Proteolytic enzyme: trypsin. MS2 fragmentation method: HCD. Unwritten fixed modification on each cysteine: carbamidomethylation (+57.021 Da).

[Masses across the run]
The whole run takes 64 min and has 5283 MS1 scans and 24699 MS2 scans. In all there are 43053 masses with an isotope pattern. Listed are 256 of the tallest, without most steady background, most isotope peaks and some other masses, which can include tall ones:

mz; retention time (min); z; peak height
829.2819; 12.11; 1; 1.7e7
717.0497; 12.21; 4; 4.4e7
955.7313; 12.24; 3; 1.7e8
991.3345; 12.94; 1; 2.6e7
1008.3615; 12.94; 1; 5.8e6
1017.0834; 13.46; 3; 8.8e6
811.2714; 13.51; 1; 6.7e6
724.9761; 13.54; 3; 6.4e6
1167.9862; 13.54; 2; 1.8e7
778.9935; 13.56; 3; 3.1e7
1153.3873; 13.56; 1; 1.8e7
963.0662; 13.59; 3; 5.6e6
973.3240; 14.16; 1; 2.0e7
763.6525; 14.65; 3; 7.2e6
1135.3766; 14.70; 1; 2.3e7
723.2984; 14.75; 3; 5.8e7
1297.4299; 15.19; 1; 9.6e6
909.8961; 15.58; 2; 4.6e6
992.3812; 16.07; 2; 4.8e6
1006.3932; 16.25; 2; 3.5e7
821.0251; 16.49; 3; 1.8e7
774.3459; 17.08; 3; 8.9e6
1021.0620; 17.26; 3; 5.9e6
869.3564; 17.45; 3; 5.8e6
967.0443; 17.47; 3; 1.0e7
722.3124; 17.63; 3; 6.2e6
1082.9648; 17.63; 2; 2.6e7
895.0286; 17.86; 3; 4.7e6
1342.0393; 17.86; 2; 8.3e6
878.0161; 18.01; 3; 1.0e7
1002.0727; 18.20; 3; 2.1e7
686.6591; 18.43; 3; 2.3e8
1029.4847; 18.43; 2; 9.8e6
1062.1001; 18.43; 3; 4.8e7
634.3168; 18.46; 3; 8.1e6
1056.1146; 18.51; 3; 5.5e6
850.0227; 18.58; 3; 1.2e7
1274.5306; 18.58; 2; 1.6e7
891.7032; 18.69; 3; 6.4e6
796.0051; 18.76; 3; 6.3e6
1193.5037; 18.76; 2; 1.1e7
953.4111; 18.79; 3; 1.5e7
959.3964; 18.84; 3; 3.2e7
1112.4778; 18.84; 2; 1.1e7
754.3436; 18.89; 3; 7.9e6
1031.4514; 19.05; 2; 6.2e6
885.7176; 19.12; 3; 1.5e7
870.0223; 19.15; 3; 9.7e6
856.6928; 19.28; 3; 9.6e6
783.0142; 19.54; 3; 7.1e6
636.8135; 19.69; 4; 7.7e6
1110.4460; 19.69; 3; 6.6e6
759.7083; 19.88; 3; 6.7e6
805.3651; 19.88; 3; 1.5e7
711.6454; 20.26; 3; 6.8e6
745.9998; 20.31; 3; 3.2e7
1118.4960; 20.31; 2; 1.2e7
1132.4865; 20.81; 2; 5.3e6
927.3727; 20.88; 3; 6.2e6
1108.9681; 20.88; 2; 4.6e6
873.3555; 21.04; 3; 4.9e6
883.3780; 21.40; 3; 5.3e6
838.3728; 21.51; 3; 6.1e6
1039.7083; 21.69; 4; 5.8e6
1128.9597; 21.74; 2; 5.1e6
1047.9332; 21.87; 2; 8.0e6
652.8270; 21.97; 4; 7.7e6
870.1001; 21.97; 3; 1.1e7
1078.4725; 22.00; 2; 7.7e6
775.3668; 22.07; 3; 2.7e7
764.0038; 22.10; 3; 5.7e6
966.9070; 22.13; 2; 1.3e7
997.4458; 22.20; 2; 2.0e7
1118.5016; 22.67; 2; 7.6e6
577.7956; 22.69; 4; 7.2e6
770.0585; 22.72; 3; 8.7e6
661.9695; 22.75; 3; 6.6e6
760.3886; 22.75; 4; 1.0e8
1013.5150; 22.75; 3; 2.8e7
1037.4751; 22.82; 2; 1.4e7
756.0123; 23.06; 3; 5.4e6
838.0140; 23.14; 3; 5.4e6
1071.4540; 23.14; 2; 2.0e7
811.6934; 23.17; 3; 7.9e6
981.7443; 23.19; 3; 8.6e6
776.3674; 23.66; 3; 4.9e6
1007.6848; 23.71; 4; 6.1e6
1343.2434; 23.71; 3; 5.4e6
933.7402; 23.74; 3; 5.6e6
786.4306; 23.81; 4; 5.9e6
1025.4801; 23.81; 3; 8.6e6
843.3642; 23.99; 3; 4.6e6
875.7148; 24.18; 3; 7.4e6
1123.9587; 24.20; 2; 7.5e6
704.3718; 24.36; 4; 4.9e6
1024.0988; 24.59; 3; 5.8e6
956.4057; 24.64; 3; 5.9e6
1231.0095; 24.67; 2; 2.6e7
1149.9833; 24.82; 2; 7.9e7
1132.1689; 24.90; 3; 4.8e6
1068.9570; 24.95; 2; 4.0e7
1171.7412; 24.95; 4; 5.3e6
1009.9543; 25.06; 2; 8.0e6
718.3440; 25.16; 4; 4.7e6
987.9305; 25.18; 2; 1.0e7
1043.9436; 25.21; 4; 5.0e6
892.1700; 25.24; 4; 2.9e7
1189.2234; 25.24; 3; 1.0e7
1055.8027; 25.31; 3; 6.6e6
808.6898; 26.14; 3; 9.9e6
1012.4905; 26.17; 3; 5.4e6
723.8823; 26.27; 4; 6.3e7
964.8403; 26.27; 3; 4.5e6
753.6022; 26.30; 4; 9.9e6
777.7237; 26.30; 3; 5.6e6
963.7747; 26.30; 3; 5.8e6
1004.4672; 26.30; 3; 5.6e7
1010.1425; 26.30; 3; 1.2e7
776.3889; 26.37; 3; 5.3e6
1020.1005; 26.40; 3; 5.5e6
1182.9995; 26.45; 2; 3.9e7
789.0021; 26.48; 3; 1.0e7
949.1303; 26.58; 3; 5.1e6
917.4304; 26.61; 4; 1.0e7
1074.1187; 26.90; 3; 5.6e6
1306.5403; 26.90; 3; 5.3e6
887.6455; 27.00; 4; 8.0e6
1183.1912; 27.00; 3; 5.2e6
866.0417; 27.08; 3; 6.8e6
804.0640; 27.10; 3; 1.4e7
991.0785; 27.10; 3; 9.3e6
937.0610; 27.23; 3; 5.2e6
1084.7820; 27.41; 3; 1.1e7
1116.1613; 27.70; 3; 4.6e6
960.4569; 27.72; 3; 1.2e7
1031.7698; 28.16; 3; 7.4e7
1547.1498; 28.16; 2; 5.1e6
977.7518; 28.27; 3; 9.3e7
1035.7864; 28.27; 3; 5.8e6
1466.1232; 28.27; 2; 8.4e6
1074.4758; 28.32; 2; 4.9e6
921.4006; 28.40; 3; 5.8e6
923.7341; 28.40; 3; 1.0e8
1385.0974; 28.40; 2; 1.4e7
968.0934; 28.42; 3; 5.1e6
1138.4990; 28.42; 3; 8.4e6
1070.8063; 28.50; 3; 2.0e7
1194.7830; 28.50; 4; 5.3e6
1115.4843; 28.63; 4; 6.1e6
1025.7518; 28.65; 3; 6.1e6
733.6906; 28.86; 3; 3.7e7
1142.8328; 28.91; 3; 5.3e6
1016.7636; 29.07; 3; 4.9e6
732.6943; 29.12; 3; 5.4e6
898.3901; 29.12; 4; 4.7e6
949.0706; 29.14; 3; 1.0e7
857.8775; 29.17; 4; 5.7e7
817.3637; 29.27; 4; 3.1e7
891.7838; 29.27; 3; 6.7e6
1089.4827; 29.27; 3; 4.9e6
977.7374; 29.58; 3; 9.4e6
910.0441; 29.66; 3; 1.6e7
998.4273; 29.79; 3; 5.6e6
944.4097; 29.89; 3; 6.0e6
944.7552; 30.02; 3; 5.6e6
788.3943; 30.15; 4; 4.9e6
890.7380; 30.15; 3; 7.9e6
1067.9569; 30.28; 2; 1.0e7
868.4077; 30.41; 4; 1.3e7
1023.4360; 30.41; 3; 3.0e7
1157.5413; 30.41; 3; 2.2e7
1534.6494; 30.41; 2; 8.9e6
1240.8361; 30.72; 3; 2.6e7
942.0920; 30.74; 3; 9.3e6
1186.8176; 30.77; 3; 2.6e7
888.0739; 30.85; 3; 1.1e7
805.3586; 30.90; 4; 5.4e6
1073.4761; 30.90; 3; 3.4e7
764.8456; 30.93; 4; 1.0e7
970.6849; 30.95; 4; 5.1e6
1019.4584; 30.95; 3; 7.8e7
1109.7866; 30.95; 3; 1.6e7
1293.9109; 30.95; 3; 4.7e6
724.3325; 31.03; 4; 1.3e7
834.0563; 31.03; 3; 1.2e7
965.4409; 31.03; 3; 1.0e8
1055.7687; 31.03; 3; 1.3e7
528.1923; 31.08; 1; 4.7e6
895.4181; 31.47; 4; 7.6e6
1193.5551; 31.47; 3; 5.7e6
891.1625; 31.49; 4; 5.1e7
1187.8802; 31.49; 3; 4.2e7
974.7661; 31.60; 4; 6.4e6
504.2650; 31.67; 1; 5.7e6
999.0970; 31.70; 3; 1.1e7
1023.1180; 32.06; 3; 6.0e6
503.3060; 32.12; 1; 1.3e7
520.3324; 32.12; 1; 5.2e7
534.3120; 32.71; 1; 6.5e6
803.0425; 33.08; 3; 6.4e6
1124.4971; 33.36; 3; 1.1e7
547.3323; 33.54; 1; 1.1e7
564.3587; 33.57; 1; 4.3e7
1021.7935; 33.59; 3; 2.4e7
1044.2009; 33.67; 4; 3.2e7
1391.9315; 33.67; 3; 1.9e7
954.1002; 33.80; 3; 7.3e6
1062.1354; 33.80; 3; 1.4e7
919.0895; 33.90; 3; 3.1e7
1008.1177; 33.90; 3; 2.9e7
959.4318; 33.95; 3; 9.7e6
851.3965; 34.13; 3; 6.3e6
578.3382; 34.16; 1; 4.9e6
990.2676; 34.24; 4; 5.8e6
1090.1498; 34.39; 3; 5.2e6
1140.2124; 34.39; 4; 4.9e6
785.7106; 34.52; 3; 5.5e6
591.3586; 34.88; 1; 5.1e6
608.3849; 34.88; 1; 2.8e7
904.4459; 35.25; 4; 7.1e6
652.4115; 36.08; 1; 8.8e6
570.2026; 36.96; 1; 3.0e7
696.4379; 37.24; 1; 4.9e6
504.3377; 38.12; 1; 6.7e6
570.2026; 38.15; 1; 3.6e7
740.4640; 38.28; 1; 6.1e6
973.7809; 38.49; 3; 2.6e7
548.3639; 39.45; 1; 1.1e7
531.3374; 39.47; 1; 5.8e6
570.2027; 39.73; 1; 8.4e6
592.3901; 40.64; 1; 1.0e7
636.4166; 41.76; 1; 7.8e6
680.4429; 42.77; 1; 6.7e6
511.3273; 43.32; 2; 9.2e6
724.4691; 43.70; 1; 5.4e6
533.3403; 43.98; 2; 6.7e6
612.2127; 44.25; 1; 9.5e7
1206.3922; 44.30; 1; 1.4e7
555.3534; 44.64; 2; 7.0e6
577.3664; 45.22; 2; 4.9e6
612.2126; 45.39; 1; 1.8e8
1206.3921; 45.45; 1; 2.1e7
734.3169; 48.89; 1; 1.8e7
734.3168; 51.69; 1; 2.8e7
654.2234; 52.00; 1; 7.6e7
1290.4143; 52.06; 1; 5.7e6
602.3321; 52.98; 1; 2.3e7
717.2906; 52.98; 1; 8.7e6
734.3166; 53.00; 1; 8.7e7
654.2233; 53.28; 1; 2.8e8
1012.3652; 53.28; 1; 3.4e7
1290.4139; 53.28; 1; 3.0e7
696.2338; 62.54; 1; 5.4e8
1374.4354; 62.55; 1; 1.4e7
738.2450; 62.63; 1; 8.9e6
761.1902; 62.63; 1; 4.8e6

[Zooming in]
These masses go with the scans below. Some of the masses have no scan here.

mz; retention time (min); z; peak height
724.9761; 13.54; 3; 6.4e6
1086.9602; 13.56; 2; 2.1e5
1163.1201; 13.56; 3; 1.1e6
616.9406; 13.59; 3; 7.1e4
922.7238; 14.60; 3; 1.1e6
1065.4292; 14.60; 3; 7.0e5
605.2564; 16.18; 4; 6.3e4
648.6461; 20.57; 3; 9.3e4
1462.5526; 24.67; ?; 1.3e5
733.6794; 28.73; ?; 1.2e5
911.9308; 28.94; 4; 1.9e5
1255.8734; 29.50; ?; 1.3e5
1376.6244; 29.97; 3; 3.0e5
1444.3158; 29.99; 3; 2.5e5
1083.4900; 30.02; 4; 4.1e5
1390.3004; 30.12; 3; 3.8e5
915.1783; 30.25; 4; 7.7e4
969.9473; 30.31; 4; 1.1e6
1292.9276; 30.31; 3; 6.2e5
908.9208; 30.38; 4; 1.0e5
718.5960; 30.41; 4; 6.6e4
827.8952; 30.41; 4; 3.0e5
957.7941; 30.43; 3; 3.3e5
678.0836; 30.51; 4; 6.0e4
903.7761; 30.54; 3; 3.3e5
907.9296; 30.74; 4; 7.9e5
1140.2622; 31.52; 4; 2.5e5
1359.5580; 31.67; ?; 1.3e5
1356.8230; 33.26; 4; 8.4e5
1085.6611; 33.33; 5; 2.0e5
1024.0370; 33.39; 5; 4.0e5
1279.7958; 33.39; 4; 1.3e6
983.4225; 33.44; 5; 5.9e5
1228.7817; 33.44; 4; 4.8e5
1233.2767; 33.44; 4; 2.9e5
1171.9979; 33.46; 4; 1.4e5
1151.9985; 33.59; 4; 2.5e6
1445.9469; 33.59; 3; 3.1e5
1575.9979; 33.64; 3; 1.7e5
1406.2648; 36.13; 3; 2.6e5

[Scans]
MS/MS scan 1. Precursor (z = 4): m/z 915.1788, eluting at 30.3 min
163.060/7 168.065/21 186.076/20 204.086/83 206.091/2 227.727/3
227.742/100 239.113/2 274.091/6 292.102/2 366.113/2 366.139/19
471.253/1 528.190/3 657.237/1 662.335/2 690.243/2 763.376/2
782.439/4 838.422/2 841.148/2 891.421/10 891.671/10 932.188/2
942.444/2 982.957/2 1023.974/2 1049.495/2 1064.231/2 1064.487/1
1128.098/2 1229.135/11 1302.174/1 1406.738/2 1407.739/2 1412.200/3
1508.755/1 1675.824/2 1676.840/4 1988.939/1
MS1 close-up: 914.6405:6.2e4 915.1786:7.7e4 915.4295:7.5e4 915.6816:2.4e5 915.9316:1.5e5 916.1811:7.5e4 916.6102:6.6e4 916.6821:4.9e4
Peak labels:
662.34  y5
763.38  y6
471.25  b4
782.44  b7
168.07  oxonium HexNAc-2H2O
186.08  oxonium HexNAc-H2O
204.09  oxonium HexNAc
366.14  oxonium HexHexNAc
528.19  oxonium Hex2HexNAc
1049.50  Y5+++
1229.14  Y1++
1302.17  Y1+Fuc++
Possible peptides:
#1 ITQQPLTPASQVNLTCQVQK carrying about 1404 Da of N-glycan of unsettled composition (confidence 90%)

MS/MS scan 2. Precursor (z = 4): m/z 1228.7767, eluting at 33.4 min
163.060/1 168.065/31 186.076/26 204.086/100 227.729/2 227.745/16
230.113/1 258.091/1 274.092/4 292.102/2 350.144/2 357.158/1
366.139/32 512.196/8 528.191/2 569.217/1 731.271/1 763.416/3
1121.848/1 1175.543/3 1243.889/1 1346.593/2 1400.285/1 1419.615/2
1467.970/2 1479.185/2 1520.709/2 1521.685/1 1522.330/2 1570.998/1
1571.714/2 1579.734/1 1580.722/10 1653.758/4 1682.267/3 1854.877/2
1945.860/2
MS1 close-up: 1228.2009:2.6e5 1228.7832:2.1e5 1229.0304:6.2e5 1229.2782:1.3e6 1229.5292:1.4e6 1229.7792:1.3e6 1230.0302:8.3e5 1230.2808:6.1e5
Peak labels: none made
Possible peptides: no peptide assigned

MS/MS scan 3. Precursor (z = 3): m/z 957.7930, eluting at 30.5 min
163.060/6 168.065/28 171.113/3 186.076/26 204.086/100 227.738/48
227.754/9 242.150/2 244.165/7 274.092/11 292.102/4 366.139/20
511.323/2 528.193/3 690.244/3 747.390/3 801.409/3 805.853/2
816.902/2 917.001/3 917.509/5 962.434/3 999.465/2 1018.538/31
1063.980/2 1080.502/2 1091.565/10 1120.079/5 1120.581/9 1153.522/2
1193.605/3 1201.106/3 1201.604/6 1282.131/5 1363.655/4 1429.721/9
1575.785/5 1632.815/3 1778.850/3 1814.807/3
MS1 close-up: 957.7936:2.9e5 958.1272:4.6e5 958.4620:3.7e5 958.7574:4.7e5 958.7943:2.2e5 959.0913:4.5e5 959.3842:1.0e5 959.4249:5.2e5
Peak labels:
244.17  y2
511.32  y5
171.11  b2
242.15  b3
168.07  oxonium HexNAc-2H2O
186.08  oxonium HexNAc-H2O
204.09  oxonium HexNAc
366.14  oxonium HexHexNAc
528.19  oxonium Hex2HexNAc
917.00  Y0++
1018.54  Y1++
1091.57  Y1+Fuc++
1120.08  Y2++
1201.11  Y3++
1282.13  Y4++
917.51  Y0++ iso1
1120.58  Y2++ iso1
1201.60  Y3++ iso1
Possible peptides:
#1 AVAYGEKNLTFQGPLPK carrying about 1038 Da of N-glycan of unsettled composition (confidence 90%)

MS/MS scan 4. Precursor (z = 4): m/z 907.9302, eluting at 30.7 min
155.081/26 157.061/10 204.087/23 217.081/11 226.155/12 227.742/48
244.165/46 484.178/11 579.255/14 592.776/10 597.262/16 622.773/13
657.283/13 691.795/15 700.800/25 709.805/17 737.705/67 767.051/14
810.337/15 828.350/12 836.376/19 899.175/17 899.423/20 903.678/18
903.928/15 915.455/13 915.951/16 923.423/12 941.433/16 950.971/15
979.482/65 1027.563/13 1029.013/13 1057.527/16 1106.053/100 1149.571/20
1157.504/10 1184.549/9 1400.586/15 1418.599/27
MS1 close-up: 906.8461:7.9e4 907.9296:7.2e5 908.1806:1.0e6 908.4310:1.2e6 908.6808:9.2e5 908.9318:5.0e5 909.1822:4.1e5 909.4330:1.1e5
Peak labels:
244.17  y2
1027.56  y9
915.46  y16++
950.97  y17++
979.48  y18++
1029.01  y19++
1057.53  y20++
1106.05  y21++
737.71  y21+++
1149.57  y22++
484.18  b5
597.26  b6
828.35  b9
941.43  b10
1157.50  b12
579.26  b12++
622.77  b13++
1418.60  b15
709.81  b15++
836.38  b18++
226.16  y2-H2O
810.34  b9-H2O
923.42  b10-H2O
657.28  b14-H2O++
1400.59  b15-H2O
700.80  b15-H2O++
903.68  precursor-NH3++++
155.08  int(PG)
217.08  int(TD)
903.93  precursor-NH3++++ iso1
915.95  y16++ iso1
Possible peptides:
#1 SDSHGLGSSLTDSSSPGVGASCRPSSQPIMSQNLPK (confidence 90%)

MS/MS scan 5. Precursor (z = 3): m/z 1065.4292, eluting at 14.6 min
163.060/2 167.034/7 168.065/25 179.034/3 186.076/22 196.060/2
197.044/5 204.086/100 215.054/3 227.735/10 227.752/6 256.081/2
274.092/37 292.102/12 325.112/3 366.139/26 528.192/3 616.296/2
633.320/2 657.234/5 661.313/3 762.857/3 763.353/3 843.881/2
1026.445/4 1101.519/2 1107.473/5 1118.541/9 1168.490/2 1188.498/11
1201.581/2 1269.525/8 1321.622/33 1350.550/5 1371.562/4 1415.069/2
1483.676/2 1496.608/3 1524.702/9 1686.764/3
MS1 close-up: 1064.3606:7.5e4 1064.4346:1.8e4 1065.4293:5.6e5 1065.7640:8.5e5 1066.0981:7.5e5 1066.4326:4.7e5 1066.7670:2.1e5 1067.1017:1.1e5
Peak labels: none made
Possible peptides: no peptide assigned

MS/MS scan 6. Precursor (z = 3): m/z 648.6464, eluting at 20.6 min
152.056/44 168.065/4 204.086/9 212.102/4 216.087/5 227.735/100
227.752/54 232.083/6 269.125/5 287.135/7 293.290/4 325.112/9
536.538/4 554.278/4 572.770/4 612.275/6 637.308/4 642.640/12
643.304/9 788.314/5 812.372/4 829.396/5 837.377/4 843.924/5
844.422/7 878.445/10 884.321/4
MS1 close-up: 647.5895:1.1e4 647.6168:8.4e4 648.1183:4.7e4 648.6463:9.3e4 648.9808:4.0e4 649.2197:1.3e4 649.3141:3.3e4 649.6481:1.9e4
Peak labels:
878.45  y7
554.28  y9++
829.40  y16++
287.14  b4
612.28  b9
837.38  b11
212.10  b3-H2O
269.13  b4-H2O
642.64  precursor-H2O+++
Possible peptides:
#1 ASAGPGGGGPQTQTQM[+15.9949]NQLK (confidence 60%)

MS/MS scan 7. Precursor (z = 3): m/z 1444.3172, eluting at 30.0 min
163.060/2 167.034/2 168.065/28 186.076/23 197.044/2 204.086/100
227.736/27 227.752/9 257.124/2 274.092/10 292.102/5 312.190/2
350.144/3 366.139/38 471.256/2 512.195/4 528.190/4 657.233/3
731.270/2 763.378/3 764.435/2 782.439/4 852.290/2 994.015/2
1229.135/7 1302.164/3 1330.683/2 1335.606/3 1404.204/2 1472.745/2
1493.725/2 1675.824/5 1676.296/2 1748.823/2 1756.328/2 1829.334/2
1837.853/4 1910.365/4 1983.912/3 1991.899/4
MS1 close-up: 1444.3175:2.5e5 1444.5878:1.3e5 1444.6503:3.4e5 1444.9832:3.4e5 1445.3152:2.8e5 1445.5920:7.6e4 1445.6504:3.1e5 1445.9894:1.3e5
Peak labels: none made
Possible peptides: unknown

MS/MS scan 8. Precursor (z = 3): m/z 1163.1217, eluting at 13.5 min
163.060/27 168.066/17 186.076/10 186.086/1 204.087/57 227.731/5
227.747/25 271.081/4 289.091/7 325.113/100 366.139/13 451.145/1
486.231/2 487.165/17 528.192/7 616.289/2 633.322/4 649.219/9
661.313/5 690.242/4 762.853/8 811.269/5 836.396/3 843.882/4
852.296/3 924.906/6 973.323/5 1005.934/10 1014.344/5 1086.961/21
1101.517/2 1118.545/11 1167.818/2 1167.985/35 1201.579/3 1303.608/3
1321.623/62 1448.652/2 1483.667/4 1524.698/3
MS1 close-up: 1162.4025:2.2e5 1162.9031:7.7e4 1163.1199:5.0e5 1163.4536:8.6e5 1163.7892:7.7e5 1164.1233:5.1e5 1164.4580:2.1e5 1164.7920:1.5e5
Peak labels: none made
Possible peptides: none found

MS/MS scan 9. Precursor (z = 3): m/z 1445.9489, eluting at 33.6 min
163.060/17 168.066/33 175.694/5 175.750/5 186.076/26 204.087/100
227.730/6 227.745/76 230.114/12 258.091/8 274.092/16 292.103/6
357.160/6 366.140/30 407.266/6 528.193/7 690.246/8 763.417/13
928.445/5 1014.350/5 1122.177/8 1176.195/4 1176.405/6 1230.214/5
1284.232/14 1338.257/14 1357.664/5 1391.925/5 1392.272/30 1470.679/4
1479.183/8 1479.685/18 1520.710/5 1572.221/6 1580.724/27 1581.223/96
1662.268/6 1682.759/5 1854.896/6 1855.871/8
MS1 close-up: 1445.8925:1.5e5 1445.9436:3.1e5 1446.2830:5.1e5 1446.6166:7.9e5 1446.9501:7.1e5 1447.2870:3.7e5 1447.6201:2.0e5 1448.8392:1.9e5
Peak labels: none made
Possible peptides: no confident match

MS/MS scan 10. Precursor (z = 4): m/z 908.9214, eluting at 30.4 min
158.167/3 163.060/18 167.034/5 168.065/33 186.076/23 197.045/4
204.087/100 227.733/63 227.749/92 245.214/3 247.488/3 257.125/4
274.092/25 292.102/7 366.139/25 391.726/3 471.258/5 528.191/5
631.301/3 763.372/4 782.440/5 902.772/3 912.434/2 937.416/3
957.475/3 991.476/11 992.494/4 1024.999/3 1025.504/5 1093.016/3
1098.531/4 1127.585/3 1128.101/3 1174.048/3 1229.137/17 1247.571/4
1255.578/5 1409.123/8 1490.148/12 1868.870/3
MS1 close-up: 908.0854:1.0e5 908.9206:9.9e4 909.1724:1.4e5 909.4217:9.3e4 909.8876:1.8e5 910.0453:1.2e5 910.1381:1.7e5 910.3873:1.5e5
Peak labels: none made
Possible peptides: no confident match

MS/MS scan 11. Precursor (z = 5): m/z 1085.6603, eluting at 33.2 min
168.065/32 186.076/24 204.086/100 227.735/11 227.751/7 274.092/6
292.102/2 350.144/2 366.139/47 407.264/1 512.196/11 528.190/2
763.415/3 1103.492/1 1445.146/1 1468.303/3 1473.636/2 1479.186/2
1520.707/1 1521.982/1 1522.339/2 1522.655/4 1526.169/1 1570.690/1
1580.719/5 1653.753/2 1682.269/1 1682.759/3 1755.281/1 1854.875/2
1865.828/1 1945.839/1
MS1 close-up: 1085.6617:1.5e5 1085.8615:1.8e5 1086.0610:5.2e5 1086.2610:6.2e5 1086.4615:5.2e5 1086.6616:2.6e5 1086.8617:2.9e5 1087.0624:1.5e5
Peak labels: none made
Possible peptides: none found

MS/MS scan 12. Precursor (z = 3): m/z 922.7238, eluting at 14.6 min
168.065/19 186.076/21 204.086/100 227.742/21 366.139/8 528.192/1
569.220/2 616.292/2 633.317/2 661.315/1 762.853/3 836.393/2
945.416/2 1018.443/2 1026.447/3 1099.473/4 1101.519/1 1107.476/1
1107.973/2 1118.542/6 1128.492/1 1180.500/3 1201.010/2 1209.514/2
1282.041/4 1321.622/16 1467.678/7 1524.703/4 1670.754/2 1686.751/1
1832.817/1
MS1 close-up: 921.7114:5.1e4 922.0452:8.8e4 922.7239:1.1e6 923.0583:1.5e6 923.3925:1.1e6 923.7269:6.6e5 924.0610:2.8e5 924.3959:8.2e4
Peak labels: none made
Possible peptides: unknown

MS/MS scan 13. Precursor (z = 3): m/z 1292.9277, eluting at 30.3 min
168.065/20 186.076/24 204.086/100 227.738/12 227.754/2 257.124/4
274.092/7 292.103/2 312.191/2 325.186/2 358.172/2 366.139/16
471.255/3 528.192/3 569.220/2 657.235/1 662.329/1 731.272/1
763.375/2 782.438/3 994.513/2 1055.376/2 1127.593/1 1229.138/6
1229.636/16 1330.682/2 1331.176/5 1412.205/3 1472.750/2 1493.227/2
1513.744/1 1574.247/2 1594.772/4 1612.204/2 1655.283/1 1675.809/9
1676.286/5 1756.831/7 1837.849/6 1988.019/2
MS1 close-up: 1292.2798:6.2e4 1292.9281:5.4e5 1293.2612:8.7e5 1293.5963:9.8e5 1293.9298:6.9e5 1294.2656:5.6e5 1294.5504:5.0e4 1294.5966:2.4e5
Peak labels:
662.33  y5
763.38  y6
1472.75  y13
471.26  b4
782.44  b7
325.19  b3-H2O
168.07  oxonium HexNAc-2H2O
186.08  oxonium HexNAc-H2O
204.09  oxonium HexNAc
366.14  oxonium HexHexNAc
528.19  oxonium Hex2HexNAc
1127.59  Y0++
1229.14  Y1++
1330.68  Y2++
257.12  int(QQ)
312.19  int(PLT)
358.17  int(TQQ)
1229.64  Y1++ iso1
Possible peptides:
#1 ITQQPLTPASQVNLTCQVQK, glycosylated (about 1623 Da of glycan, composition uncertain) (confidence 90%)

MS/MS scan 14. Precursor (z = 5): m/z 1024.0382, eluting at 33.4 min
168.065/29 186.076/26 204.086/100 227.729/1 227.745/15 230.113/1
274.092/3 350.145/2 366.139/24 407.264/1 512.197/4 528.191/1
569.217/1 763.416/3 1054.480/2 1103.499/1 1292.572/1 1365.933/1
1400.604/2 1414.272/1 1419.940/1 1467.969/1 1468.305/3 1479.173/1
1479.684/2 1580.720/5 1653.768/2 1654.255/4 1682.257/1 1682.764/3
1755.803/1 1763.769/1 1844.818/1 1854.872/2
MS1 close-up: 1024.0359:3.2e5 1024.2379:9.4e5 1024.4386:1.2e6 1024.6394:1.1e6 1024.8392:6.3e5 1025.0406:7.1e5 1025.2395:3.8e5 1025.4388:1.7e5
Peak labels: none made
Possible peptides: unidentified

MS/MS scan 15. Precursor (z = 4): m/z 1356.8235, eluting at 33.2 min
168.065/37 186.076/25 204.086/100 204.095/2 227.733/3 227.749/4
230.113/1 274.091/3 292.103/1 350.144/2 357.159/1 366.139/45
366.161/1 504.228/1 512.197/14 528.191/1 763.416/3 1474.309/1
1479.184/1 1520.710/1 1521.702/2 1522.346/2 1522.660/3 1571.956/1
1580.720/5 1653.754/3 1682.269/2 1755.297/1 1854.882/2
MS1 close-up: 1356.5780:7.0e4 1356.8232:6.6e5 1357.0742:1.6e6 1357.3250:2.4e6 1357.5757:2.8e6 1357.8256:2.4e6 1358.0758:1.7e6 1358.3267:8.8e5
Peak labels: none made
Possible peptides: unknown

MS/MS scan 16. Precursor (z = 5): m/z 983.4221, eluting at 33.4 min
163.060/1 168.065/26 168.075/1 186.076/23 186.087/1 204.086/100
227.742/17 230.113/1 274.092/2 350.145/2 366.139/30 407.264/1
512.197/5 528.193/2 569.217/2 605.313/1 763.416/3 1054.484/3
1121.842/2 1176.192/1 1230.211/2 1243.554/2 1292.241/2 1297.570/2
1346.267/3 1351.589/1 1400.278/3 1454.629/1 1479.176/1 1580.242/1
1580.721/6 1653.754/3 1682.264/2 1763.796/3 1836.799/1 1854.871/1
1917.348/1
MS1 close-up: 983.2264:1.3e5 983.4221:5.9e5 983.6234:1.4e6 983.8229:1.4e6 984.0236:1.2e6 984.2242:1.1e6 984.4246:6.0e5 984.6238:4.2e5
Peak labels: none made
Possible peptides: none found

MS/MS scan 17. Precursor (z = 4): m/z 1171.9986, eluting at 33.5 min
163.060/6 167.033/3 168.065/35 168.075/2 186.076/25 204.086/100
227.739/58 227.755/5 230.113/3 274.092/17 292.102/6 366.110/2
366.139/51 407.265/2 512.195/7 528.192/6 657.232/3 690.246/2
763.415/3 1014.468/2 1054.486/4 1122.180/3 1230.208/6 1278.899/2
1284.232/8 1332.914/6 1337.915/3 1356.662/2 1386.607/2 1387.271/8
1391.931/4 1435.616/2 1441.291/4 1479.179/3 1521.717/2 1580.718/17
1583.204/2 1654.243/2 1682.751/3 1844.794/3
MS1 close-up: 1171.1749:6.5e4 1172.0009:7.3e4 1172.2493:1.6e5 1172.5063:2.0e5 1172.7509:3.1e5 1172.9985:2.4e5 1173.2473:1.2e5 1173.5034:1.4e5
Peak labels: none made
Possible peptides: unassigned

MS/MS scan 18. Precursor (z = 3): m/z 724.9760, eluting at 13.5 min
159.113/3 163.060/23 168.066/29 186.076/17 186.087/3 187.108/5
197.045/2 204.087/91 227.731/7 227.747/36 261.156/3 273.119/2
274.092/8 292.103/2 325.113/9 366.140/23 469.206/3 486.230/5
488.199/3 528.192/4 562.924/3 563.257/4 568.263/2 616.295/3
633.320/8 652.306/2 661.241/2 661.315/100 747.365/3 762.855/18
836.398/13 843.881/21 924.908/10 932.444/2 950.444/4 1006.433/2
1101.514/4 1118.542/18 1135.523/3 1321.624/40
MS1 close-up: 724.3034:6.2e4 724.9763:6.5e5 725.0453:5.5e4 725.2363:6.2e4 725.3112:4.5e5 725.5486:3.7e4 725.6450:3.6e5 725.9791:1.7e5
Peak labels:
261.16  y2
633.32  y6
747.37  y7
932.44  y9
187.11  b2
486.23  b5
616.30  y6-NH3
469.21  b5-NH3
159.11  a2
168.07  oxonium HexNAc-2H2O
186.08  oxonium HexNAc-H2O
204.09  oxonium HexNAc
366.14  oxonium HexHexNAc
528.19  oxonium Hex2HexNAc
562.92  Y3+++
661.32  Y1++
762.86  Y2++
843.88  Y3++
924.91  Y4++
1118.54  Y0
1321.62  Y1
186.09  int(GQ)
273.12  int(SGQ)
563.26  Y3+++ iso1
Possible peptides:
#1 VSGQNPTSSNK plus an N-glycan near 1054 Da; its composition is open (confidence 90%)

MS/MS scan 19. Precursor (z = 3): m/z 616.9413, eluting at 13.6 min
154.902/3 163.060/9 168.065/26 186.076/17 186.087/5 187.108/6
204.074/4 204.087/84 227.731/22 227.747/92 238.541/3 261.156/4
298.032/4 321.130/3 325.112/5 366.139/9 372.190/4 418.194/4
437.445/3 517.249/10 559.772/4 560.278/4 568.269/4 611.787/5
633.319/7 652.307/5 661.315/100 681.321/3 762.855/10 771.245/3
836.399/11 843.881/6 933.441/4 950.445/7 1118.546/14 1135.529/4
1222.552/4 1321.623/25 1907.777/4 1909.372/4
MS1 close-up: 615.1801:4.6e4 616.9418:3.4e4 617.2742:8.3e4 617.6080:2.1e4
Peak labels:
261.16  y2
633.32  y6
187.11  b2
372.19  b4
418.19  y4-NH3
168.07  oxonium HexNAc-2H2O
186.08  oxonium HexNAc-H2O
204.09  oxonium HexNAc
366.14  oxonium HexHexNAc
559.77  Y0++
661.32  Y1++
762.86  Y2++
843.88  Y3++
1118.55  Y0
1321.62  Y1
186.09  int(GQ)
560.28  Y0++ iso1
Possible peptides:
#1 VSGQNPTSSN[+730.2644]K (confidence 90%)

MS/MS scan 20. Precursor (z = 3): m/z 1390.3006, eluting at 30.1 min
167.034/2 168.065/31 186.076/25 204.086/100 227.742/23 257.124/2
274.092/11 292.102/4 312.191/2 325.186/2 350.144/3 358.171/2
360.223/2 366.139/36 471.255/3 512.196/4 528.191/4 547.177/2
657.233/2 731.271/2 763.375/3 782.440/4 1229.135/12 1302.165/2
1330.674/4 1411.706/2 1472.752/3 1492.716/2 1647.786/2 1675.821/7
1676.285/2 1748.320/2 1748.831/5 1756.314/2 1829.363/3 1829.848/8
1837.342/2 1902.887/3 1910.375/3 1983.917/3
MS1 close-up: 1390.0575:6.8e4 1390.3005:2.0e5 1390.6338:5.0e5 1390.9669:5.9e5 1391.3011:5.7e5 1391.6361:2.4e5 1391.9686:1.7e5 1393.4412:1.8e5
Peak labels: none made
Possible peptides: no reliable match

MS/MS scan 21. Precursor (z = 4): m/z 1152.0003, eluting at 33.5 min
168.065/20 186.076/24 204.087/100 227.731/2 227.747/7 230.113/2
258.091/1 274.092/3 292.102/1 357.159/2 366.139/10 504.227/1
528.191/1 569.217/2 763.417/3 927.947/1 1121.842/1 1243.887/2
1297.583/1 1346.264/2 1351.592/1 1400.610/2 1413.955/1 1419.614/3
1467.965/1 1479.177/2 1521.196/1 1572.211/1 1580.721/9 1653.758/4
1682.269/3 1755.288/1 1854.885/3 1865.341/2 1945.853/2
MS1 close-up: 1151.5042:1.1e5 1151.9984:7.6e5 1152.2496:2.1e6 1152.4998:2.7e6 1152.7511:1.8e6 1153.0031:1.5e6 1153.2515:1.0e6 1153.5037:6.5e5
Peak labels: none made
Possible peptides: unidentified

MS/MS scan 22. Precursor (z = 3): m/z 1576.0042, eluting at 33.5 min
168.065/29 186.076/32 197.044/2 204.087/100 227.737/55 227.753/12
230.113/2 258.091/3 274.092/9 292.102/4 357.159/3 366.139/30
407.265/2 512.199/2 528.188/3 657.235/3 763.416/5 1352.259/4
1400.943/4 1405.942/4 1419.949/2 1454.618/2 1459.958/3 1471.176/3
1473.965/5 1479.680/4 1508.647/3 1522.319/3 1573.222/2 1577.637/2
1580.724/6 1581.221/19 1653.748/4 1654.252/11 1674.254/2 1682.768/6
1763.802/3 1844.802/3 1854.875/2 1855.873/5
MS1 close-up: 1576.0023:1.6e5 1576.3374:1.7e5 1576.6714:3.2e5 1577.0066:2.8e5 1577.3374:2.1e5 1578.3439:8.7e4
Peak labels: none made
Possible peptides: not identified

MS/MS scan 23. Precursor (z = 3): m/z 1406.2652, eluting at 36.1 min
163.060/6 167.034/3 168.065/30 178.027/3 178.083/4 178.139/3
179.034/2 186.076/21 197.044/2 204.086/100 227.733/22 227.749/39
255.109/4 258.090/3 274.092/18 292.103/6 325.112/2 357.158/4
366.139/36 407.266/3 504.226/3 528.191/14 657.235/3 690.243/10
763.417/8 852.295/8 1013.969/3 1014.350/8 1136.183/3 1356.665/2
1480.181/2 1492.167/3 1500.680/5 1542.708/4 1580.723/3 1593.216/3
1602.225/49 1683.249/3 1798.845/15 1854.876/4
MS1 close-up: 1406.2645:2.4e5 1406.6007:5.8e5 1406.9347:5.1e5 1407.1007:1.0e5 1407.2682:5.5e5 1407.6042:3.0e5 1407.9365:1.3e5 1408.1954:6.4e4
Peak labels: none made
Possible peptides: none found

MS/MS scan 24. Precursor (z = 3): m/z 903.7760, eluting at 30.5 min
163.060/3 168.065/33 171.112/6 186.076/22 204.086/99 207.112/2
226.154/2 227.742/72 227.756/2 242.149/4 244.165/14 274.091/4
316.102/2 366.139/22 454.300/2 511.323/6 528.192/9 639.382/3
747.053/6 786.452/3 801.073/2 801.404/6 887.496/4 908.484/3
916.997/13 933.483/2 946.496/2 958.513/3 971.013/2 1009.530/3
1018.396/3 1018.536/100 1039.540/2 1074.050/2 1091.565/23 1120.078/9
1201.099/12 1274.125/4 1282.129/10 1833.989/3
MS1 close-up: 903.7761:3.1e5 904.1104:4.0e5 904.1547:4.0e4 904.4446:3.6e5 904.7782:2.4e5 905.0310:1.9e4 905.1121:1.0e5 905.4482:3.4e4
Peak labels:
244.17  y2
454.30  y4
511.32  y5
639.38  y6
786.45  y7
887.50  y8
171.11  b2
242.15  b3
946.50  b9
226.15  y2-H2O
168.07  oxonium HexNAc-2H2O
186.08  oxonium HexNAc-H2O
204.09  oxonium HexNAc
366.14  oxonium HexHexNAc
528.19  oxonium Hex2HexNAc
747.05  Y2+++
801.07  Y3+++
917.00  Y0++
1018.54  Y1++
1091.57  Y1+Fuc++
1120.08  Y2++
1201.10  Y3++
1282.13  Y4++
Possible peptides:
#1 AVAYGEKN[+876.3223]LTFQGPLPK (confidence 90%)

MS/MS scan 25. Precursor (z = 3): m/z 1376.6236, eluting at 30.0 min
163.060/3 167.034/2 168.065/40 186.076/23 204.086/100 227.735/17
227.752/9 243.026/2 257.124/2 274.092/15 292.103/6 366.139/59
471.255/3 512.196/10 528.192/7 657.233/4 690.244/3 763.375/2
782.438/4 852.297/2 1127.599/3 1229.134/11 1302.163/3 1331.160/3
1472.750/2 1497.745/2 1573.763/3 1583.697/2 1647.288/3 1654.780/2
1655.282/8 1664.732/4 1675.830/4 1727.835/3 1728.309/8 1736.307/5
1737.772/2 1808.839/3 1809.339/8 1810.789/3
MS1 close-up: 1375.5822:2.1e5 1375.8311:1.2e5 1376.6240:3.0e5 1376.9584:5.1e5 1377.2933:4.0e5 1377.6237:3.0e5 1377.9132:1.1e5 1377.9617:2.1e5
Peak labels: none made
Possible peptides: unassigned

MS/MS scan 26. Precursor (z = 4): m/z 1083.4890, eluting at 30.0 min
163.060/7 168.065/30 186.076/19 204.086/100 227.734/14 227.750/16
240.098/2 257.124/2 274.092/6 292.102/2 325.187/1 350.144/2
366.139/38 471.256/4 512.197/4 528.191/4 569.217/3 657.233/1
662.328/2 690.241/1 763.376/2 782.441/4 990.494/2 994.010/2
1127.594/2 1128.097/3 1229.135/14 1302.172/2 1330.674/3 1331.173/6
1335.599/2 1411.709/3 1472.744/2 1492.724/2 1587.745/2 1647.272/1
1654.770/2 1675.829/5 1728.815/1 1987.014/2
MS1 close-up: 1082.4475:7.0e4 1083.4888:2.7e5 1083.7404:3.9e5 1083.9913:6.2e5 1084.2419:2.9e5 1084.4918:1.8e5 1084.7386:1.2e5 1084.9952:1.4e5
Peak labels:
662.33  y5
763.38  y6
990.49  y8
1472.74  y13
471.26  b4
782.44  b7
325.19  b3-H2O
168.07  oxonium HexNAc-2H2O
186.08  oxonium HexNAc-H2O
204.09  oxonium HexNAc
366.14  oxonium HexHexNAc
512.20  oxonium HexHexNAcFuc
528.19  oxonium Hex2HexNAc
1127.59  Y0++
1229.14  Y1++
1302.17  Y1+Fuc++
1330.67  Y2++
1411.71  Y3++
1492.72  Y4++
257.12  int(QQ)
1128.10  Y0++ iso1
1331.17  Y2++ iso1
Possible peptides:
#1 ITQQPLTPASQVNLTCQVQK carrying about 2077 Da of N-glycan of unsettled composition (confidence 90%)

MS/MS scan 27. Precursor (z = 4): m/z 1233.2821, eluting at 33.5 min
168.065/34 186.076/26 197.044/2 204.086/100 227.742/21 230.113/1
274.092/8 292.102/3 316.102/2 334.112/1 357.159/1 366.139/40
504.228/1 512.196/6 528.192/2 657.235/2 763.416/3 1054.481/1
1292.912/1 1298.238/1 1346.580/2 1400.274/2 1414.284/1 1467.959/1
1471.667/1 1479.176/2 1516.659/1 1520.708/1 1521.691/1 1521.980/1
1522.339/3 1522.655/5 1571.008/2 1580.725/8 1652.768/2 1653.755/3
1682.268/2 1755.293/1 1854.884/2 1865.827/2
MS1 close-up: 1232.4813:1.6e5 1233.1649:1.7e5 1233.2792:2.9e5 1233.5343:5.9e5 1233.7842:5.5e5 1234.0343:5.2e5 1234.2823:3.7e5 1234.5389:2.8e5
Peak labels: none made
Possible peptides: unassigned

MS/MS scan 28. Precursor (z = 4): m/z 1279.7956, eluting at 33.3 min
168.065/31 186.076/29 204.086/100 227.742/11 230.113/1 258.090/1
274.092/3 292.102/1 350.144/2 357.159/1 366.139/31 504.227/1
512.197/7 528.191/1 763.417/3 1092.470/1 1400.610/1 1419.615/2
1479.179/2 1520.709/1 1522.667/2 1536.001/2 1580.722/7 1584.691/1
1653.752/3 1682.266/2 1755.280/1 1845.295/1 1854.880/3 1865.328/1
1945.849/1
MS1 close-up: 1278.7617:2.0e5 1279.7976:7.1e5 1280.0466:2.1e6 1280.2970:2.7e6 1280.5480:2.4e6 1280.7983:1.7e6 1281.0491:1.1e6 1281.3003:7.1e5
Peak labels: none made
Possible peptides: no confident match

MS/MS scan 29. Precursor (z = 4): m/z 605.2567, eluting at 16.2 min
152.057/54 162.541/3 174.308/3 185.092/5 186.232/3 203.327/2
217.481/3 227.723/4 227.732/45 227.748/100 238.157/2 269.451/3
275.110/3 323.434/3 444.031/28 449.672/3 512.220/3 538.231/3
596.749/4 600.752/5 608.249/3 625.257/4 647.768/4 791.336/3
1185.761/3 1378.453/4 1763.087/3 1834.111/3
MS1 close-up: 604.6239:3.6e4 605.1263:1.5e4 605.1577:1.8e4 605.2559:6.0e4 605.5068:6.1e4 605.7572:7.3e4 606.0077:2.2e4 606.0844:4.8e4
Peak labels:
538.23  y5
185.09  b2
625.26  b6
596.75  b11++
600.75  precursor-H2O++++
Possible peptides:
#1 SPTSDHVNGHCTSPTSQSCSSGK (confidence 60%)

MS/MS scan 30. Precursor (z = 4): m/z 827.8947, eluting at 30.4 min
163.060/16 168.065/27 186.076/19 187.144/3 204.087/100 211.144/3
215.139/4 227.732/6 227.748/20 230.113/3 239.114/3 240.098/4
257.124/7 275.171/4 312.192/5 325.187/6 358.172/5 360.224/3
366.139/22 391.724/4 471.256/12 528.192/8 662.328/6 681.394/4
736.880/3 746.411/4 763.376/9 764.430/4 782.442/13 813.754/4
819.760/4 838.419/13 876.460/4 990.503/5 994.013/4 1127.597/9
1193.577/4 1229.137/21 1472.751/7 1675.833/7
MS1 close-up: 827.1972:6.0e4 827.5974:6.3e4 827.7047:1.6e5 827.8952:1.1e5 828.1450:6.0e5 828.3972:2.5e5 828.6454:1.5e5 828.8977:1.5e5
Peak labels:
275.17  y2
662.33  y5
763.38  y6
876.46  y7
990.50  y8
1472.75  y13
736.88  y13++
215.14  b2
471.26  b4
681.39  b6
782.44  b7
325.19  b3-H2O
764.43  b7-H2O
187.14  a2
168.07  oxonium HexNAc-2H2O
186.08  oxonium HexNAc-H2O
204.09  oxonium HexNAc
366.14  oxonium HexHexNAc
528.19  oxonium Hex2HexNAc
819.76  Y1+++
1127.60  Y0++
1229.14  Y1++
211.14  int(PL)
230.11  int(TQ)
257.12  int(QQ)
312.19  int(PLT)
358.17  int(TQQ)
Possible peptides:
#1 ITQQPLTPASQVN[+1054.3700]LTCQVQK (confidence 90%)

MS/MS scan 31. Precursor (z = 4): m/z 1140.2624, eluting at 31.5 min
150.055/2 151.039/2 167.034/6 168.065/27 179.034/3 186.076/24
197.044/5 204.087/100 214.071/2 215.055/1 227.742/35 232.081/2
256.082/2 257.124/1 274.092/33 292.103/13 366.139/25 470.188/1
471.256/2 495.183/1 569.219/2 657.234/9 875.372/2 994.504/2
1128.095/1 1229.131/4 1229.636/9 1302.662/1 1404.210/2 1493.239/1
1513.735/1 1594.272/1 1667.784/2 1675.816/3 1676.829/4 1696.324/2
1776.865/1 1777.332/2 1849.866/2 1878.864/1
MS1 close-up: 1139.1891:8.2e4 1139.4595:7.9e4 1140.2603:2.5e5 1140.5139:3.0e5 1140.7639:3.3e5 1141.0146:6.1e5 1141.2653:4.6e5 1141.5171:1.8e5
Peak labels: none made
Possible peptides: no reliable match

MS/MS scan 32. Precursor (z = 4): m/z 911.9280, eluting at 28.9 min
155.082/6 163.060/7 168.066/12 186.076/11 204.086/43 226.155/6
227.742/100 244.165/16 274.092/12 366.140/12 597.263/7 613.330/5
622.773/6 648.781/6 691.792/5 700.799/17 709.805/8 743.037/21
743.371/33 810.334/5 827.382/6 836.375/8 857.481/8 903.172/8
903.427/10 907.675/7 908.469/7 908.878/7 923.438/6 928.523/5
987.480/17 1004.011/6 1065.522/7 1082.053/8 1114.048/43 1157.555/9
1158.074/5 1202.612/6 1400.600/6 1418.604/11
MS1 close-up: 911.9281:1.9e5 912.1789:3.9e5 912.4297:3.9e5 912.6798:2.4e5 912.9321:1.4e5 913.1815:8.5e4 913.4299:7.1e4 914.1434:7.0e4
Relative to scan 4, this peptide measures about 15.99 Da heavier. The peaks in common include that scan's b6, b13++, b15, b15++, b18++ and y2. Moved by the same mass, divided by the ion's charge: that scan's y18++ to 987.48, y20++ to 1065.52, y21++ to 1114.05, y21+++ to 743.04.
Peak labels:
244.17  y2
987.48  y18++
1065.52  y20++
1114.05  y21++
743.04  y21+++
597.26  b6
622.77  b13++
1418.60  b15
709.81  b15++
836.38  b18++
226.16  y2-H2O
1082.05  y21-CH4SO++
810.33  b9-H2O
1400.60  b15-H2O
700.80  b15-H2O++
907.68  precursor-NH3++++
743.37  y21+++ iso1
Possible peptides:
#1 SDSHGLGSSLTDSSSPGVGASCRPSSQPIM[+15.9949]SQNLPK (confidence 60%)

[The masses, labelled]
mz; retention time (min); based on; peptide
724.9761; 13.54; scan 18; VSGQNPTSSNK plus an N-glycan near 1054 Da; its composition is open
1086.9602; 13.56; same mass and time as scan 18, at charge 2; VSGQNPTSSNK carrying about 1054 Da of N-glycan of unsettled composition
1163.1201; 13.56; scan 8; unassigned
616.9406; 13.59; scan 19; VSGQNPTSSN[+730.2644]K
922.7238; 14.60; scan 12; unassigned
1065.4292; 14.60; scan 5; unassigned
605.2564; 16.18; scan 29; SPTSDHVNGHCTSPTSQSCSSGK (uncertain)
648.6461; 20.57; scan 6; ASAGPGGGGPQTQTQM[+15.9949]NQLK (uncertain)
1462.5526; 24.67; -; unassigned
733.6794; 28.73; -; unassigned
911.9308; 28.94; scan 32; SDSHGLGSSLTDSSSPGVGASCRPSSQPIM[+15.9949]SQNLPK (uncertain)
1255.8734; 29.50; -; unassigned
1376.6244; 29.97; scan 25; unassigned
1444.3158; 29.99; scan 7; unassigned
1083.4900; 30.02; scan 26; ITQQPLTPASQVNLTCQVQK with an N-glycan of about 2077 Da, composition not settled
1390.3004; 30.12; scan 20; unassigned
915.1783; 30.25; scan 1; ITQQPLTPASQVNLTCQVQK plus an N-glycan near 1404 Da; its composition is open
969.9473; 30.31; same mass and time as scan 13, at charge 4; ITQQPLTPASQVNLTCQVQK carrying about 1623 Da of N-glycan of unsettled composition
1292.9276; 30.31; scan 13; ITQQPLTPASQVNLTCQVQK plus an N-glycan near 1623 Da; its composition is open
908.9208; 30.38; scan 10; unassigned
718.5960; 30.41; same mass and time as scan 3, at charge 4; AVAYGEKNLTFQGPLPK, glycosylated (about 1038 Da of glycan, composition uncertain)
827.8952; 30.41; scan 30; ITQQPLTPASQVN[+1054.3700]LTCQVQK
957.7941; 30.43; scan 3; AVAYGEKNLTFQGPLPK with an N-glycan of about 1038 Da, composition not settled
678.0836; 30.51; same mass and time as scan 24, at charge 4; AVAYGEKN[+876.3223]LTFQGPLPK
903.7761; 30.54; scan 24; AVAYGEKN[+876.3223]LTFQGPLPK
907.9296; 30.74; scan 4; SDSHGLGSSLTDSSSPGVGASCRPSSQPIMSQNLPK
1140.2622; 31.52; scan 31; unassigned
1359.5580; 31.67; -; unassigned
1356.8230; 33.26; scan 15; unassigned
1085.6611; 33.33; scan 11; unassigned
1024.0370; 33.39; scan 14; unassigned
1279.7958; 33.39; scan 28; unassigned
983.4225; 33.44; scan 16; unassigned
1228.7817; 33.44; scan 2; unassigned
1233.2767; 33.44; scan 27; unassigned
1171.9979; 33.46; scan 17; unassigned
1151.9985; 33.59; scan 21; unassigned
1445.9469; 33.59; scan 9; unassigned
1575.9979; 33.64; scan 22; unassigned
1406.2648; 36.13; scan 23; unassigned